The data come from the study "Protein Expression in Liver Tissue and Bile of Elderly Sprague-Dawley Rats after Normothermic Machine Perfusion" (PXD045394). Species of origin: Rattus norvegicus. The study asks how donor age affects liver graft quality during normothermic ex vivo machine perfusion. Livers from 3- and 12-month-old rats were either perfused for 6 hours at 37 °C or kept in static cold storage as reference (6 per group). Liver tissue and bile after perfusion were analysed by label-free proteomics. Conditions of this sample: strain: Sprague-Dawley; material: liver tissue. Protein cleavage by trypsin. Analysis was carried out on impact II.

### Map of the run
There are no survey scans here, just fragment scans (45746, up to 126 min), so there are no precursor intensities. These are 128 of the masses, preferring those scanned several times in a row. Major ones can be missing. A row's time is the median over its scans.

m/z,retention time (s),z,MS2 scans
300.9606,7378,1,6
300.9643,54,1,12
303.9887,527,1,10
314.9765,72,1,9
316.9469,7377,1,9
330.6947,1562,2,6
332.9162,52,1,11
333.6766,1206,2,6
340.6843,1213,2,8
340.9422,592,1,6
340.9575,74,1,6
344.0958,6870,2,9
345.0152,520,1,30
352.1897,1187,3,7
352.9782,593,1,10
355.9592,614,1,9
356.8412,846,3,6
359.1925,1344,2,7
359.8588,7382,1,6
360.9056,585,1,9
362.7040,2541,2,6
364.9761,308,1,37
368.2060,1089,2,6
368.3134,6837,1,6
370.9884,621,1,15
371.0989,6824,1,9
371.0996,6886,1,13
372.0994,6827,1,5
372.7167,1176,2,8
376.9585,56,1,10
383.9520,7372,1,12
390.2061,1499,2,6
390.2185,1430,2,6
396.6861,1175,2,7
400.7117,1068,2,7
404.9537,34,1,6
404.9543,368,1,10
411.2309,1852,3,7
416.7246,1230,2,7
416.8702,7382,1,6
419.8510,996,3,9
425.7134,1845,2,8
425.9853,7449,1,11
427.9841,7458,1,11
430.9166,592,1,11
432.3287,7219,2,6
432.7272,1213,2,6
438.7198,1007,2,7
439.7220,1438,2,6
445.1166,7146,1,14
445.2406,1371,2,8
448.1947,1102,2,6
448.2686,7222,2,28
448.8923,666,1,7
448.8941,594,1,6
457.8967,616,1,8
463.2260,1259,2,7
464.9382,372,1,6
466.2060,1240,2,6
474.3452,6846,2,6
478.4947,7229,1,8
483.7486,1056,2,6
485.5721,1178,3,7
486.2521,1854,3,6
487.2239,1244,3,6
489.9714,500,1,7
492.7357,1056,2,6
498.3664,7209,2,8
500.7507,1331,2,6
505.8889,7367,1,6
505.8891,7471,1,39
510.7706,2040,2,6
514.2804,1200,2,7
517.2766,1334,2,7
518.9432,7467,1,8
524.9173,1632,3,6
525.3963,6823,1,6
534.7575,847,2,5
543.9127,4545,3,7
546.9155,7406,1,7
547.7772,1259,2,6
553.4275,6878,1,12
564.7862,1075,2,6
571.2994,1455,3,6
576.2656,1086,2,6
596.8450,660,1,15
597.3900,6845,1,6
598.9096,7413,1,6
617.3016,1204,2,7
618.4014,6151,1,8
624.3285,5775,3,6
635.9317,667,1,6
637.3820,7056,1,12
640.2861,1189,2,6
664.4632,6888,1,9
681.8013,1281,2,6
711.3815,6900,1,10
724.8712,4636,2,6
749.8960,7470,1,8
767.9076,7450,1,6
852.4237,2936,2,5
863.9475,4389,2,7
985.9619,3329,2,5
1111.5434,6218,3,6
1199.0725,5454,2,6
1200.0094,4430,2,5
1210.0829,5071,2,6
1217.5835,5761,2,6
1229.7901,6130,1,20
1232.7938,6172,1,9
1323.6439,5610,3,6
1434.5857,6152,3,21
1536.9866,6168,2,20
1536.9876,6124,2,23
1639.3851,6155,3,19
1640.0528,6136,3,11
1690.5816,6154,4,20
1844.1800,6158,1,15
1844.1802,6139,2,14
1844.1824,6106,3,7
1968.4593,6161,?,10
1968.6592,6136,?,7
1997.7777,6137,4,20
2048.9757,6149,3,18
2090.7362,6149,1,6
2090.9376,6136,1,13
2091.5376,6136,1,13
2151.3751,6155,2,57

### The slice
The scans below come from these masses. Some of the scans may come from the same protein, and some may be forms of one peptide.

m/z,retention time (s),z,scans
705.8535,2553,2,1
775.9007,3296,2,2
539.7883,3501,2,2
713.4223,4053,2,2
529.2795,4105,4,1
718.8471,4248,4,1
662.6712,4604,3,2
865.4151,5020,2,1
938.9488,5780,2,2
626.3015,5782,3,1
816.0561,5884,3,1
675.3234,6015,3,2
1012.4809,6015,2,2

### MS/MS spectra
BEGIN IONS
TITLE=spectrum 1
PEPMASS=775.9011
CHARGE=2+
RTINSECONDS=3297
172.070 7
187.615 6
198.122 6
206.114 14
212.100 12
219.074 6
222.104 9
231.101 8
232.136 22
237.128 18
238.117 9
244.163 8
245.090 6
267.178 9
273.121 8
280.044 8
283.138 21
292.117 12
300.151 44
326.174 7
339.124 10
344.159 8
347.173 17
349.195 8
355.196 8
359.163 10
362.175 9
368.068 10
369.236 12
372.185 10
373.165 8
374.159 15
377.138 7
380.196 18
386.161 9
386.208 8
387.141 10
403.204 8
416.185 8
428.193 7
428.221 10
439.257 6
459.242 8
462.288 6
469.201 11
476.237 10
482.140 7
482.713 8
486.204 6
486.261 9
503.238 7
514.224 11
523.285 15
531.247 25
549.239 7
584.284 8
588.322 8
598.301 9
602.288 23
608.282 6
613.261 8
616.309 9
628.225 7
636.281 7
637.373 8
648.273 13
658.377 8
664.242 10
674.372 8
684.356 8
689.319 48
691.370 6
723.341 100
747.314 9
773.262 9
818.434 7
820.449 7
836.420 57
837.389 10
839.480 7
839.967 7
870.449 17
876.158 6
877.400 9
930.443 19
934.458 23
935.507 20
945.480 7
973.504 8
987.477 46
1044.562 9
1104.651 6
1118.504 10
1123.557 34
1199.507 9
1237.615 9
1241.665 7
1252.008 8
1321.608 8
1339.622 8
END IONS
Ranking:
1. VITNGMVIPNYSSR: 80%
2. something unlisted: 20%
Ion assignments:
- 723.341: y6
- 836.420: y7
- 1123.557: y10
- 935.507: y8
- 598.301: b6-18
- 616.309: b6
- 1237.615: y11
- 273.121: int. TNG
- 1321.608: y12-17
- 459.242: y8-18^2
- 608.282: y5-18

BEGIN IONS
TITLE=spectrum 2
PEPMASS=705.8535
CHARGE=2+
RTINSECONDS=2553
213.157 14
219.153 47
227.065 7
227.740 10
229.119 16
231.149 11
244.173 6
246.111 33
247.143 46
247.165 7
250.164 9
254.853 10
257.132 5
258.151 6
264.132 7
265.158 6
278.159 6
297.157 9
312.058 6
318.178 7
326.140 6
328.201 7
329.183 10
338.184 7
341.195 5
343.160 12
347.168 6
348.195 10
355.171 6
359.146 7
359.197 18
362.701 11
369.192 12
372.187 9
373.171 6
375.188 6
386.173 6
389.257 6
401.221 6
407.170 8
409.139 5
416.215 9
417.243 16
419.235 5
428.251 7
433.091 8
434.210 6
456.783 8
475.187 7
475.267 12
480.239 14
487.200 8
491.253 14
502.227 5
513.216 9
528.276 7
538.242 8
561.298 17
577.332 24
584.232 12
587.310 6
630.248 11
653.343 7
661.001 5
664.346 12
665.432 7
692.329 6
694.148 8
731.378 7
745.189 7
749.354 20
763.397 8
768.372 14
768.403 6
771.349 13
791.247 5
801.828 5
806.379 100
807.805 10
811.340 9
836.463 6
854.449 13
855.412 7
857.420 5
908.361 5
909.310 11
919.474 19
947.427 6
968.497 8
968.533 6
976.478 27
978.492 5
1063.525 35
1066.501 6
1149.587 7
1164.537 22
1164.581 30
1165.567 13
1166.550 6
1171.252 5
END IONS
Ranking:
1. FVTSGLGGMSGAQAK: 99%
Ion assignments:
- 806.379: y9
- 219.153: a2
- 247.143: b2
- 1063.525: y12
- 1164.581: y13
- 976.478: y11
- 749.354: y8
- 919.474: y10
- 561.298: y6
- 417.243: y4
- 480.239: y11-17^2
- 348.195: b3
- 329.183: y3-17
- 692.329: y7
- 375.188: y8^2
- 587.310: b6-18

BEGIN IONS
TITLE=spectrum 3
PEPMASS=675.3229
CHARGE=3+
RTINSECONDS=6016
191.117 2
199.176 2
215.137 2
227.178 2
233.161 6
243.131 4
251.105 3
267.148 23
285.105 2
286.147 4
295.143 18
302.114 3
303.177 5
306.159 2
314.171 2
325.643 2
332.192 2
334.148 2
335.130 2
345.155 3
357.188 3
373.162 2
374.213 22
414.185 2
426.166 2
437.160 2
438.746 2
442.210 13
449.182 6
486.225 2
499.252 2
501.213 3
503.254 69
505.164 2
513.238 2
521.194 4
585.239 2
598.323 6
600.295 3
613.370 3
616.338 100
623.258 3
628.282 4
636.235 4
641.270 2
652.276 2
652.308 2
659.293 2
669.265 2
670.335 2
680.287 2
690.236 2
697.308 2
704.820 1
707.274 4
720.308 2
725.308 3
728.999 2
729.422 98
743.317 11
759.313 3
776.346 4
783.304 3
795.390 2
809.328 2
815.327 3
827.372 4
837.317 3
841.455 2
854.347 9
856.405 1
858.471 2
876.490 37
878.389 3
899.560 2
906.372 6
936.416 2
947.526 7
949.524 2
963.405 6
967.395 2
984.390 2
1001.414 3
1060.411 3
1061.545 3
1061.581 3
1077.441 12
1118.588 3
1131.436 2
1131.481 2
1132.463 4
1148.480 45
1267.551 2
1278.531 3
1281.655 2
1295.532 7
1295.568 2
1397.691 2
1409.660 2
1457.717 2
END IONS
Ranking:
1. FFFWDYGNAFLLEAQR: 99%
Ion assignments:
- 616.338: y5
- 729.422: y6
- 503.254: y4
- 1148.480: b9
- 876.490: y7
- 267.148: a2
- 374.213: y3
- 295.143: b2
- 442.210: b3
- 1077.441: b8
- 743.317: b5
- 947.526: y8
- 449.182: int. FWD
- 963.405: b7
- 598.323: y5-18
- 906.372: b6
- 303.177: y2
- 243.131: int. LE
- 628.282: b4
- 286.147: y2-17
- 1060.411: b8-17
- 1118.588: y10
- 725.308: b5-18
- 357.188: y3-17
- 878.389: a6
- 600.295: a4
- 1278.531: b10-17
- 302.114: int. WD
- 1061.581: y9
- 1281.655: y11
- 486.225: y4-17
- 215.137: int. LE-28
- 438.746: y7^2
- 858.471: y7-18
- 314.171: int. LEA
- 856.405: y14-18^2

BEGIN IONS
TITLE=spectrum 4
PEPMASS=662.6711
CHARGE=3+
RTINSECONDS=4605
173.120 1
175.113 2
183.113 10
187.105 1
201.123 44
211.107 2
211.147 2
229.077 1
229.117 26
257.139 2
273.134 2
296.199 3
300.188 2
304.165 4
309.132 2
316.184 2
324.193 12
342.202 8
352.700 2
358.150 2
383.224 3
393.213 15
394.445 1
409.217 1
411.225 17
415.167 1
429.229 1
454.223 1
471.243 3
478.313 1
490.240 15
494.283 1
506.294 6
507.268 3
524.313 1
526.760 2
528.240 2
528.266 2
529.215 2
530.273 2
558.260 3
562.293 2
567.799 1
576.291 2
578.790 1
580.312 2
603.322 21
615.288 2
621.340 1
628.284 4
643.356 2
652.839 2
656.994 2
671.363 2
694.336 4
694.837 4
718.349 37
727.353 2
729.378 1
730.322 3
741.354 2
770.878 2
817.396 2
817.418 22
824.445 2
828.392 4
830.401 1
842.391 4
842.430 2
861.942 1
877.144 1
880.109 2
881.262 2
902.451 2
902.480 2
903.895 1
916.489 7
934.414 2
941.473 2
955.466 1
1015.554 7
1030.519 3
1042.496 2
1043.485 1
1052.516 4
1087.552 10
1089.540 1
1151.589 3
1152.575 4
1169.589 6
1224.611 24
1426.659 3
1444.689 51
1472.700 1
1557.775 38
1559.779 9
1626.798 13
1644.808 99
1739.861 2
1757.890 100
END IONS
Ranking:
1. EVLSLGYHGNVVDLWER: 99%
Ion assignments:
- 1757.890: y15
- 1644.808: y14
- 1444.689: y12
- 201.123: a2
- 1557.775: y13
- 718.349: y5
- 229.117: b2
- 1224.611: y10
- 817.418: y6
- 603.322: y4
- 411.225: b4-18
- 490.240: y3
- 1626.798: y14-18
- 324.193: b3-18
- 1087.552: y9
- 342.202: b3
- 916.489: y7
- 1169.589: b11
- 1152.575: b11-17
- 1052.516: b10-18
- 694.837: y11^2 isotope
- 304.165: y2
- 694.336: y11^2
- 1030.519: y8
- 1151.589: b11-18
- 576.291: b11-18^2
- 1739.861: y15-18
- 770.878: y13-17^2
- 211.107: b2-18
- 358.150: int. GYH
- 309.132: int. HGN
- 526.760: b10-18^2
- 300.188: int. VLS
- 656.994: prec-17^3
- 429.229: b4
- 409.217: y6^2
- 524.313: b5-18

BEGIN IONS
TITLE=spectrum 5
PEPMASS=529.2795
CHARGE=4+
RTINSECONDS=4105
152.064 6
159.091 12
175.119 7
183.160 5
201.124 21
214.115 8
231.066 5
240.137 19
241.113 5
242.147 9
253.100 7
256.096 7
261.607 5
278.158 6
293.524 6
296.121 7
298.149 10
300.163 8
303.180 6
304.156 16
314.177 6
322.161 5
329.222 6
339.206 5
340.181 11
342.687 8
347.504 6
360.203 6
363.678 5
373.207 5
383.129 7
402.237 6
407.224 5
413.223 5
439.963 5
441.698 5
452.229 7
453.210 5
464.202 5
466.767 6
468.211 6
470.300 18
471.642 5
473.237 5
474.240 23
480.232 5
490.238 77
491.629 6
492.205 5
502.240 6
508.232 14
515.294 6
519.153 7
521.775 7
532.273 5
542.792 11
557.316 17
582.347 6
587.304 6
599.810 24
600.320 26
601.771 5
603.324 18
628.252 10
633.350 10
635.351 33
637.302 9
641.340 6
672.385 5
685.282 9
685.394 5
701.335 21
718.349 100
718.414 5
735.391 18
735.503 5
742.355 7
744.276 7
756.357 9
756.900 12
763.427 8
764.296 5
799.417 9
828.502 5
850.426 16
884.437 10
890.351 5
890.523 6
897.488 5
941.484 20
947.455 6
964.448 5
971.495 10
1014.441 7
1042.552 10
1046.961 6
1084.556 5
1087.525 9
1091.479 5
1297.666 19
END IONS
Compared with scan 4, this peptide measures about 128.10 Da heavier. Recurring here: scan 4's y2, y3, y4 and y5. Moved by the same mass: that scan's b3 to 470.300 (b4 here), b11 to 1297.666 (b12 here).
Ranking:
1. KEVLSLGYHGNVVDLWER: 99%
Ion assignments:
- 718.349: y5
- 490.238: y3
- 599.810: b11^2
- 701.335: y5-17
- 1297.666: b12
- 240.137: b2-18
- 603.324: y4
- 470.300: b4
- 304.156: y2
- 159.091: imm(W)
- 542.792: b10^2
- 340.181: b3-17
- 799.417: y6-18
- 175.119: y1
- 329.222: a3
- 339.206: b3-18

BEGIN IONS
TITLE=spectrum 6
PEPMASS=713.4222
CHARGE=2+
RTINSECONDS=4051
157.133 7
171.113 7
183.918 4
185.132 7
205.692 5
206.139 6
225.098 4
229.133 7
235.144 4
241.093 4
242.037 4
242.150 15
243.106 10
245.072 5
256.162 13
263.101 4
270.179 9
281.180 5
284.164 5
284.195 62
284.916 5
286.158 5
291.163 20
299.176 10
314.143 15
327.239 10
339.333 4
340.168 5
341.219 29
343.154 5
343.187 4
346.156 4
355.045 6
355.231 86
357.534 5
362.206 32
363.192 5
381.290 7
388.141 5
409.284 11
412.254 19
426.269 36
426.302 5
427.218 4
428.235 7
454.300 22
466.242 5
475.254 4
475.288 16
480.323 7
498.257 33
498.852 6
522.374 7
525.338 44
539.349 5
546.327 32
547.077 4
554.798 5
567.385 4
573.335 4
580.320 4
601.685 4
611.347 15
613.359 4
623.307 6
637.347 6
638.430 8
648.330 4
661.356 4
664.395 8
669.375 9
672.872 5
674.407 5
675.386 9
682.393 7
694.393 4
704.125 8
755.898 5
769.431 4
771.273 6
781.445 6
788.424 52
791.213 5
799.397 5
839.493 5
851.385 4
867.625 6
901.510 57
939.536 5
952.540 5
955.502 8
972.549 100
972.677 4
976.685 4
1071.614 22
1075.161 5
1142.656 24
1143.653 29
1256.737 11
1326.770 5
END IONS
Ranking:
1. VAIAVAINQAIASGK: 99%
Ion assignments:
- 972.549: y10
- 355.231: b4
- 284.195: b3
- 901.510: y9
- 788.424: y8
- 525.338: b6
- 546.327: y6
- 362.206: y4
- 1143.653: y12 isotope
- 1142.656: y12
- 1071.614: y11
- 454.300: b5
- 291.163: y3
- 475.288: y5
- 242.150: int. AVA
- 314.143: int. NQA
- 243.106: int. NQ
- 327.239: a4
- 638.430: b7
- 955.502: y10-17
- 171.113: b2
- 1326.770: y14

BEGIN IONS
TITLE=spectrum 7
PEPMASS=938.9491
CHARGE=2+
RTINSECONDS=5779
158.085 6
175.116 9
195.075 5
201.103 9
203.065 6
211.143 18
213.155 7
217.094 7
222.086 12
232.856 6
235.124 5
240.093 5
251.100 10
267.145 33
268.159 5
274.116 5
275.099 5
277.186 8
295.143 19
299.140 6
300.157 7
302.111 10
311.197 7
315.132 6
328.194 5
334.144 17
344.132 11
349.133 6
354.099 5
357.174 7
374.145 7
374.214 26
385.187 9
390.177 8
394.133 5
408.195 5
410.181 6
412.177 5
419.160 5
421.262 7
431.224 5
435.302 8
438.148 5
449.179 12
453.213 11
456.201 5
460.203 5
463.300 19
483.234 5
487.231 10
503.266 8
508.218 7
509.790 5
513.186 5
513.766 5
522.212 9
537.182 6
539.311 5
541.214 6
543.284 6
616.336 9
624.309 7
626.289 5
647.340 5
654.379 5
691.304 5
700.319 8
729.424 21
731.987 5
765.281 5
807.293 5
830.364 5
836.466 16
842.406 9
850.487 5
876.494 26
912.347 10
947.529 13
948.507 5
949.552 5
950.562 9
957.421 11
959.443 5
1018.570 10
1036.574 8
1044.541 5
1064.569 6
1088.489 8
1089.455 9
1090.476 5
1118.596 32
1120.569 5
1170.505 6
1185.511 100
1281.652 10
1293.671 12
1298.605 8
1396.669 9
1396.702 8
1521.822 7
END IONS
Relative to scan 3, the neutral mass is about 147.06 Da lighter. The peaks in common include scan 3's b2, y3, y5, y6, y7, y8, y10 and y11.
Ranking:
1. FFWDYGNAFLLEAQR: 99%
Ion assignments:
- 267.145: a2
- 1118.596: y10
- 374.214: y3
- 876.494: y7
- 729.424: y6
- 295.143: b2
- 947.529: y8
- 449.179: int. FWD
- 1281.652: y11
- 1396.669: y12
- 175.116: y1
- 616.336: y5
- 390.177: int. GNAF
- 1044.541: y9-17

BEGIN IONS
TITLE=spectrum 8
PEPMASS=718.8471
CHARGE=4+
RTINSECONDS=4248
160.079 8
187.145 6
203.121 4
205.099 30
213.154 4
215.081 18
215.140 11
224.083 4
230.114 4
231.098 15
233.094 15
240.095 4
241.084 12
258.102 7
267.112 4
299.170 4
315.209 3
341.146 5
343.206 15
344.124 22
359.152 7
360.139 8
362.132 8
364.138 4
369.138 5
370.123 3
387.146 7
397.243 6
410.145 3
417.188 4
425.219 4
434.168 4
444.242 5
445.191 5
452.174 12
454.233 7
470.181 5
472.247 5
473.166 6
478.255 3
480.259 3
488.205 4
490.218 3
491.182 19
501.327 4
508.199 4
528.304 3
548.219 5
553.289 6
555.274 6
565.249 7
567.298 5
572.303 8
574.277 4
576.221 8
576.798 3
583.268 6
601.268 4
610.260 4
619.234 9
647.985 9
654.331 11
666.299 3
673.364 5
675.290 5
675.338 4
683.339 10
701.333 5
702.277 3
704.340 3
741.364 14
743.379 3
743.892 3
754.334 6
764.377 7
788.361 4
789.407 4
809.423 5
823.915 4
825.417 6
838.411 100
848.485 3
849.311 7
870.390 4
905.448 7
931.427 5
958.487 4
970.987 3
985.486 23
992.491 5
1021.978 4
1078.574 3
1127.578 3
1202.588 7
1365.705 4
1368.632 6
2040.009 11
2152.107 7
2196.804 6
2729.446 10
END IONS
Ranking:
1. MTEEQTLVMYSGHPLGLFPSSSHAPR: 99%
Ion assignments:
- 838.411: y8
- 205.099: a2
- 985.486: y9
- 344.124: b3-18
- 491.182: b4
- 215.081: b2-18
- 231.098: int. TE
- 233.094: b2
- 343.206: y3
- 741.364: y7
- 654.331: y6
- 215.140: int. TL
- 2040.009: y19
- 619.234: b5
- 360.139: int. TEE
- 362.132: b3
- 905.448: y17^2
- 187.145: int. TL-28
- 473.166: b4-18
- 754.334: b13^2
- 567.298: y5
- 1365.705: y13
- 823.915: y16^2
- 230.114: int. QT
- 970.987: y18^2
- 480.259: y4
- 1127.578: y21^2
- 743.379: y14-17^2
- 702.277: b6-18

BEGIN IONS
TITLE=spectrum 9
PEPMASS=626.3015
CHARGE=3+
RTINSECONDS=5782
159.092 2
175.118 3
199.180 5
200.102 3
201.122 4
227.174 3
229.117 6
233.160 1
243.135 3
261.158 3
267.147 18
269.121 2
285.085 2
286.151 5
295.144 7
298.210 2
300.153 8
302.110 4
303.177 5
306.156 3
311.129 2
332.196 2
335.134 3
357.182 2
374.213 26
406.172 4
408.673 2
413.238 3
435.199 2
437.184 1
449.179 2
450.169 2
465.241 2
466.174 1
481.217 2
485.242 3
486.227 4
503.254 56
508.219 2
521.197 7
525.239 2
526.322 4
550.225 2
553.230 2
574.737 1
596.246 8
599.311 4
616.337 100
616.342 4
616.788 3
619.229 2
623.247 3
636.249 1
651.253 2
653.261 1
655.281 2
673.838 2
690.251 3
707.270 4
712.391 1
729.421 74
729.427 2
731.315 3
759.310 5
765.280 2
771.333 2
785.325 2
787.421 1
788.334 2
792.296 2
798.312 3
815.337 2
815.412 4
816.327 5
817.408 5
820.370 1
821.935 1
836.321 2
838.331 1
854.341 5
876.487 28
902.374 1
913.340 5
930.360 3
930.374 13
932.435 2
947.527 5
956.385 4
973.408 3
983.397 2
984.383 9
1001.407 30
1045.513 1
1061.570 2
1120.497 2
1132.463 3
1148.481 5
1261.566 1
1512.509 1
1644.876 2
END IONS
The same neutral mass as scan 7, in a different charge state and at about the same time. The peaks in common include that scan's b2, y1, y3, y5, y6, y7 and y8.
Ranking:
1. FFWDYGNAFLLEAQR: 99%
Ion assignments:
- 503.254: y4
- 1001.407: b8
- 876.487: y7
- 374.213: y3
- 267.147: a2
- 930.374: b7
- 984.383: b8-17
- 596.246: b4
- 295.144: b2
- 303.177: y2
- 759.310: b5
- 913.340: b7-17
- 947.527: y8
- 816.327: b6
- 199.180: int. LL-28
- 286.151: y2-17
- 1148.481: b9
- 486.227: y4-17
- 302.110: int. WD
- 616.342: y5
- 406.172: int. YGNA
- 599.311: y5-17
- 335.134: int. YGN
- 731.315: a5
- 485.242: y4-18
- 261.158: int. FL
- 200.102: int. AQ
- 798.312: b6-18
- 227.174: int. LL
- 175.118: y1
- 481.217: b3
- 1061.570: y9
- 449.179: int. FWD
- 983.397: b8-18
- 788.334: a6
- 357.182: y3-17
- 332.196: int. AFL
- 729.427: y6
- 159.092: imm(W)
- 1261.566: b10
- 712.391: y6-17
- 902.374: a7

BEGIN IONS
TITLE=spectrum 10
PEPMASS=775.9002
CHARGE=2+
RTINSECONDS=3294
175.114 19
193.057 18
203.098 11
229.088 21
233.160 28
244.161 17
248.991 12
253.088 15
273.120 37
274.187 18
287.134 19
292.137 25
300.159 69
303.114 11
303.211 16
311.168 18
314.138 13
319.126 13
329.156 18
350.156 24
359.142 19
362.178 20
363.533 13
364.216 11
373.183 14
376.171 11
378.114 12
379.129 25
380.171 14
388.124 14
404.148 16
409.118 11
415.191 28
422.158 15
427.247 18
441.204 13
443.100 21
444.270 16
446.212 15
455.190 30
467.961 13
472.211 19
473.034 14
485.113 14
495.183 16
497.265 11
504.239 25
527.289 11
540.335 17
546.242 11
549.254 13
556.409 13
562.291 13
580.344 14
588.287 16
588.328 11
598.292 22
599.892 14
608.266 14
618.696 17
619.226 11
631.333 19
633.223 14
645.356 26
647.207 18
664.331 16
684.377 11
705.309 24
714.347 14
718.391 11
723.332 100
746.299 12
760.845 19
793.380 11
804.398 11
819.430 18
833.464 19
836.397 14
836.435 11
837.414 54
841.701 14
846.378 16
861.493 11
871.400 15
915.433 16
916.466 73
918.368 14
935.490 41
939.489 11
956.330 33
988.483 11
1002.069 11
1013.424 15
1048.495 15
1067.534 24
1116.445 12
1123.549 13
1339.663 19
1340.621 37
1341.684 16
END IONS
Ranking:
1. VITNGMVIPNYSSR: 55%
2. something unlisted: 45%
Ion assignments:
- 723.332: y6
- 935.490: y8
- 598.292: b6-18
- 562.291: y10^2
- 1123.549: y10
- 836.435: y7

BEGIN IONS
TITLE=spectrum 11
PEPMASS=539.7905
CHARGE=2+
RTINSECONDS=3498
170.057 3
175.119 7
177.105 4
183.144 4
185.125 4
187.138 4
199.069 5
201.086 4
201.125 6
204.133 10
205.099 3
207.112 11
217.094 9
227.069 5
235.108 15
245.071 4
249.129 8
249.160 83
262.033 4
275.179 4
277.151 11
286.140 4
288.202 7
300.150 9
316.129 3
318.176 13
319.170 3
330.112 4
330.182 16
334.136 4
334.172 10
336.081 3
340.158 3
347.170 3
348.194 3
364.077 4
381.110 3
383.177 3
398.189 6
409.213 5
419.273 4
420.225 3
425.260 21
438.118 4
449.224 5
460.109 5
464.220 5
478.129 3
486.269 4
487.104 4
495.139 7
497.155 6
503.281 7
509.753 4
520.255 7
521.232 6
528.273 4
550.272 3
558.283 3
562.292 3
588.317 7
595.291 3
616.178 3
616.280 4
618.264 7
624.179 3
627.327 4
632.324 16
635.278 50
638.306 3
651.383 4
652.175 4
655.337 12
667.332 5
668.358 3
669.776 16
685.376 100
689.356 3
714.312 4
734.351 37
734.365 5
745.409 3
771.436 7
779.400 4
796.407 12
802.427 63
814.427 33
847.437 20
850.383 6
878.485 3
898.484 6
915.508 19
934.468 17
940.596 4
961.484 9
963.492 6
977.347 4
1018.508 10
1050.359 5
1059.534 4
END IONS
Ranking:
1. YLGIEDLAGK: 99%
Ion assignments:
- 249.160: a2
- 802.427: y8
- 915.508: y9
- 632.324: y6
- 277.151: b2
- 334.172: b3
- 204.133: y2
- 503.281: y5
- 898.484: y9-17
- 745.409: y7
- 558.283: b5-18

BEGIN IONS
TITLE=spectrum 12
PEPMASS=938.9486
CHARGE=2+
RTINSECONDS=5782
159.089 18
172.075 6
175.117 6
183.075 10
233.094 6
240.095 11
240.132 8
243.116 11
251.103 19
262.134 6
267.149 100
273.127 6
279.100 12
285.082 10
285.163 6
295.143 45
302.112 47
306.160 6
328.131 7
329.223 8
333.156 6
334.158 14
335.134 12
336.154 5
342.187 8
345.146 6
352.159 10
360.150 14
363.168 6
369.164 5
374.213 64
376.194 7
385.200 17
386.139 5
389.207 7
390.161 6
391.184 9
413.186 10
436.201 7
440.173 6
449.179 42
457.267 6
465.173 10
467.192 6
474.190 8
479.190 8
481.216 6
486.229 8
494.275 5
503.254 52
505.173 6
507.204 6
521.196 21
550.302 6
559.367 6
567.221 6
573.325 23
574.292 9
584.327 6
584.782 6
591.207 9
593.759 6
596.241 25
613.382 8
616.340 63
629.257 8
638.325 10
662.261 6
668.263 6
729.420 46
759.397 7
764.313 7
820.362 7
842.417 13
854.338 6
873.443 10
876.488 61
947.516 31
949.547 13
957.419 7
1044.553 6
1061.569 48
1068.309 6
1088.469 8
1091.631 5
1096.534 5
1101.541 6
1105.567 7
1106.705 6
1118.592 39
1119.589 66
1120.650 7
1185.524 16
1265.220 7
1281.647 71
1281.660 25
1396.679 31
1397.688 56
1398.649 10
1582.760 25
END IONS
The same neutral mass as scan 9, at another charge and at about the same time. The peaks in common include scan 9's y1, y3, y4, y5, y6, y7, y8 and y9.
Ranking:
1. FFWDYGNAFLLEAQR: 99%
Ion assignments:
- 267.149: a2
- 374.213: y3
- 616.340: y5
- 876.488: y7
- 503.254: y4
- 1061.569: y9
- 302.112: int. WD
- 729.420: y6
- 295.143: b2
- 449.179: int. FWD
- 1118.592: y10
- 947.516: y8
- 1396.679: y12
- 596.241: b4
- 1582.760: y13
- 1281.660: y11
- 159.089: imm(W)
- 335.134: int. YGN
- 465.173: int. WDY
- 486.229: y4-17
- 175.117: y1
- 481.216: b3
- 333.156: int. NAF
- 285.163: y2-18
- 1044.553: y9-17

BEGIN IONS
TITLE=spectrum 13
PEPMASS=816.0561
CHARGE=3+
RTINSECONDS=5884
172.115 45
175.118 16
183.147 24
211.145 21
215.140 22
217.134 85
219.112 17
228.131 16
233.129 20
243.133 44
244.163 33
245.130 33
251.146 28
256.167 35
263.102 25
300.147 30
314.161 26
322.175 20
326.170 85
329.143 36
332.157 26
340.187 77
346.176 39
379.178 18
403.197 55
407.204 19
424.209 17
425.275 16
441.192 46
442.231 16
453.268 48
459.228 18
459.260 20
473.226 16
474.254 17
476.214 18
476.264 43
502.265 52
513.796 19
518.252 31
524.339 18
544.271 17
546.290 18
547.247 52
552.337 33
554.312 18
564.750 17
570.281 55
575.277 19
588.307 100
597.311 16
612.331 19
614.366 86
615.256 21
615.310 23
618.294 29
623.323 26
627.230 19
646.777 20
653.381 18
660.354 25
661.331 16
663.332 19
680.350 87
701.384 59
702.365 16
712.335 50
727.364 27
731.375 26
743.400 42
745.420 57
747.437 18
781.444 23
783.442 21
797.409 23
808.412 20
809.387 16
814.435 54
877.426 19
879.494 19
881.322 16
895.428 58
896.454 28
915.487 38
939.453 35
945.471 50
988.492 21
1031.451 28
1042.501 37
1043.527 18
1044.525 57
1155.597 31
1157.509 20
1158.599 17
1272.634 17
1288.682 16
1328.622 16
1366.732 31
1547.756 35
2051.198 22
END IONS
Ranking:
1. YPSYVQHIMGDIFSQGFGPFR: 90%
Ion assignments:
- 680.350: y6
- 895.428: y8
- 476.264: y4
- 1042.501: y9
- 1155.597: y10
- 623.323: y5
- 988.492: b8
- 808.412: y7
- 233.129: a2
- 877.426: y8-18
- 663.332: y6-17
- 459.228: y4-17
- 175.118: y1

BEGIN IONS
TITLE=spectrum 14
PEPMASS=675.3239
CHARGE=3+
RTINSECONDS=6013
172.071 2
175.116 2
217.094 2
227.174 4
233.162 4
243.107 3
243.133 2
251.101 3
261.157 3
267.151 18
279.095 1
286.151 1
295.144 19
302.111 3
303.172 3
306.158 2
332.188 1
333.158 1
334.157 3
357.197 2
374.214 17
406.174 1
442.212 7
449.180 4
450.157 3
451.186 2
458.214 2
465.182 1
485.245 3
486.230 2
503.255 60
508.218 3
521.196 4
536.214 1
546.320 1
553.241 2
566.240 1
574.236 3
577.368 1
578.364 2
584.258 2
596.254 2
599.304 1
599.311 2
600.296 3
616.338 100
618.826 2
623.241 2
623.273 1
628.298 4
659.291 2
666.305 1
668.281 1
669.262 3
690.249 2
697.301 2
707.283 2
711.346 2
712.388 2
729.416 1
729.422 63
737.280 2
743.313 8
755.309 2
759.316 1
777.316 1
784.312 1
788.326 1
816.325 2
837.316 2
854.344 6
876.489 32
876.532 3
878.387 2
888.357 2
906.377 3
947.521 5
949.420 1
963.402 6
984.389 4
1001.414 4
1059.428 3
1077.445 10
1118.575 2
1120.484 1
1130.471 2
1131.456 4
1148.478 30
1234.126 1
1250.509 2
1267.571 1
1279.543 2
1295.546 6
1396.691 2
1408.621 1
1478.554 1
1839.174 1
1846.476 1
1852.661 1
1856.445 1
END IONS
The same precursor as scan 3 and at about the same time. The peaks in common include scan 3's y2, y3, y4, y5, y6, y7, y8 and y10.
Ranking:
1. FFFWDYGNAFLLEAQR: 99%
Ion assignments:
- 616.338: y5
- 729.422: y6
- 503.255: y4
- 876.489: y7
- 1148.478: b9
- 295.144: b2
- 267.151: a2
- 374.214: y3
- 1077.445: b8
- 743.313: b5
- 442.212: b3
- 963.402: b7
- 1295.546: b10
- 947.521: y8
- 628.298: b4
- 1131.456: b9-17
- 233.162: int. FL-28
- 227.174: int. LL
- 449.180: int. FWD
- 1059.428: b8-18
- 261.157: int. FL
- 243.107: int. GNA
- 906.377: b6
- 302.111: int. WD
- 600.296: a4
- 251.101: int. DY-28
- 450.157: int. DYGN
- 303.172: y2
- 485.245: y4-18
- 243.133: int. LE
- 1118.575: y10
- 175.116: y1
- 712.388: y6-17
- 599.311: y5-17
- 888.357: b6-18
- 486.230: y4-17
- 878.387: a6
- 1130.471: b9-18
- 172.071: int. GN
- 1396.691: y12
- 1408.621: b11
- 406.174: int. YGNA
- 286.151: y2-17
- 279.095: int. DY
- 1120.484: a9

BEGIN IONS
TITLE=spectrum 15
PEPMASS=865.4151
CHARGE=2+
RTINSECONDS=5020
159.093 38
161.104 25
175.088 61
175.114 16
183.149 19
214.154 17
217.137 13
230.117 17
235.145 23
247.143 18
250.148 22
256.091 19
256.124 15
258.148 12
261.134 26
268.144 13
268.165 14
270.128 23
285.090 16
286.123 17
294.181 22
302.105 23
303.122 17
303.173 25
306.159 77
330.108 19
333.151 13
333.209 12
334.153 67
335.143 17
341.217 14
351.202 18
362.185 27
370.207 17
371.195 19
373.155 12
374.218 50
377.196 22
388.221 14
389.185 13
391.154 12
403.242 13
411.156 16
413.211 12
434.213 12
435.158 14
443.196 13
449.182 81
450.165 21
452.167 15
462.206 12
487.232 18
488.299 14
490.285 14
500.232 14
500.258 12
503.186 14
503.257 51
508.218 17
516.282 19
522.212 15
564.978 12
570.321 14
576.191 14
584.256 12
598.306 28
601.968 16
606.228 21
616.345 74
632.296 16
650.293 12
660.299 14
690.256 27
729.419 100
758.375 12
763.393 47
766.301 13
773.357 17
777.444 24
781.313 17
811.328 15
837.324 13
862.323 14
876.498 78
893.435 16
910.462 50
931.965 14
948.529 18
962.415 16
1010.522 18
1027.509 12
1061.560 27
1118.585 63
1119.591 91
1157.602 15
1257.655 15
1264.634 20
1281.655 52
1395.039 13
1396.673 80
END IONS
Against scan 12, the neutral mass is about 147.07 Da lighter. The peaks in common include scan 12's y4, y5, y6, y7, y9, y10, y11 and y12. Moved by the same mass: scan 12's b3 to 334.153 (b2 here), b4 to 449.182 (b3 here).
Ranking:
1. FWDYGNAFLLEAQR: 99%
Ion assignments:
- 729.419: y6
- 449.182: b3
- 1396.673: y12
- 876.498: y7
- 306.159: a2
- 616.345: y5
- 334.153: b2
- 1118.585: y10
- 1281.655: y11
- 503.257: y4
- 374.218: y3
- 159.093: imm(W)
- 1061.560: y9
- 303.173: y2
- 1264.634: y11-17
- 333.151: int. NAF
- 837.324: b7-17

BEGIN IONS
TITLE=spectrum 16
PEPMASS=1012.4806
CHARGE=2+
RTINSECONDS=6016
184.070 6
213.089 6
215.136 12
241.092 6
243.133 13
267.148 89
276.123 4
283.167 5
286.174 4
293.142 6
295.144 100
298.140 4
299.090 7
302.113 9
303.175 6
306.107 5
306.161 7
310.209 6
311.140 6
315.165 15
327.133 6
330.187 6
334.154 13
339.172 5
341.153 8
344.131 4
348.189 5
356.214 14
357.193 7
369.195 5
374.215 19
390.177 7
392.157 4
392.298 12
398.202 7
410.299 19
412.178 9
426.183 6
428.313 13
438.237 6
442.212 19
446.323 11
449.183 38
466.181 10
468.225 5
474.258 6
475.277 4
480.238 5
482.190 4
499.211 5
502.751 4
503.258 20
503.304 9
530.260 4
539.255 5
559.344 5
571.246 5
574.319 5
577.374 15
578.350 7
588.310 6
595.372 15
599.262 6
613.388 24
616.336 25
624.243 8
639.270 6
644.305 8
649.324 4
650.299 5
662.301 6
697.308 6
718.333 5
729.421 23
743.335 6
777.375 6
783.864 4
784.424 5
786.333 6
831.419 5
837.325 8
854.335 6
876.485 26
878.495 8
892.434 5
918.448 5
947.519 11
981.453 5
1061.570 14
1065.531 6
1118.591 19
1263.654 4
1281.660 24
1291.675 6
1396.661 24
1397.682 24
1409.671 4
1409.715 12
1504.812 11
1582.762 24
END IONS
Same neutral mass as scan 3, at another charge and at about the same time. The peaks in common include that scan's y4, y5, y6, y7, y8, y9, y10 and y11.
Ranking:
1. FFFWDYGNAFLLEAQR: 99%
Ion assignments:
- 295.144: b2
- 267.148: a2
- 449.183: int. FWD
- 876.485: y7
- 616.336: y5
- 1281.660: y11
- 1582.762: y13
- 1396.661: y12
- 729.421: y6
- 503.258: y4
- 1118.591: y10
- 442.212: b3
- 374.215: y3
- 1061.570: y9
- 334.154: int. FW
- 947.519: y8
- 302.113: int. WD
- 357.193: y3-17
- 390.177: int. GNAF
- 306.161: int. FW-28
- 303.175: y2
- 1263.654: y11-18
Likely co-fragmented peptide: ELLFSVDNSISQSIGGVILFHETLYQK, charge 3, m/z 1013.19; its peaks: b2 243.133, b3 356.214, b8 918.448, y8 1065.531, y13 1504.812

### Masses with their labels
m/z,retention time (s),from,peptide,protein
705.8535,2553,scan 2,FVTSGLGGMSGAQAK,Uroc1
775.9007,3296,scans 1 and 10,VITNGMVIPNYSSR (uncertain),"Uroc1, if the peptide is right"
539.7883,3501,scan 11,YLGIEDLAGK,Uroc1
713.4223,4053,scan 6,VAIAVAINQAIASGK,Uroc1
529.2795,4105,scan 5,KEVLSLGYHGNVVDLWER,Uroc1
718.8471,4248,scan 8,MTEEQTLVMYSGHPLGLFPSSSHAPR,Uroc1
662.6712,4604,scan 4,EVLSLGYHGNVVDLWER,Uroc1
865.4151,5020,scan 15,FWDYGNAFLLEAQR,Uroc1
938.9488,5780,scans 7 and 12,FFWDYGNAFLLEAQR,Uroc1
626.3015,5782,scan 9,FFWDYGNAFLLEAQR,Uroc1
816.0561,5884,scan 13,YPSYVQHIMGDIFSQGFGPFR,Uroc1
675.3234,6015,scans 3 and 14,FFFWDYGNAFLLEAQR,Uroc1
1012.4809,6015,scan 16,FFFWDYGNAFLLEAQR,Uroc1

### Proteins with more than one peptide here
- Scans 2, 3, 4, 5, 6, 7, 8, 9, 11, 12, 13, 14, 15 and 16: 10 peptides of Urocanate hydratase (Uroc1, D3ZIC2). These scans cover residues 148-173, 233-242, 244-258, 307-324, 398-413, 430-450 and 520-534 of its 676 residues. Scans 1 and 10 may belong here too.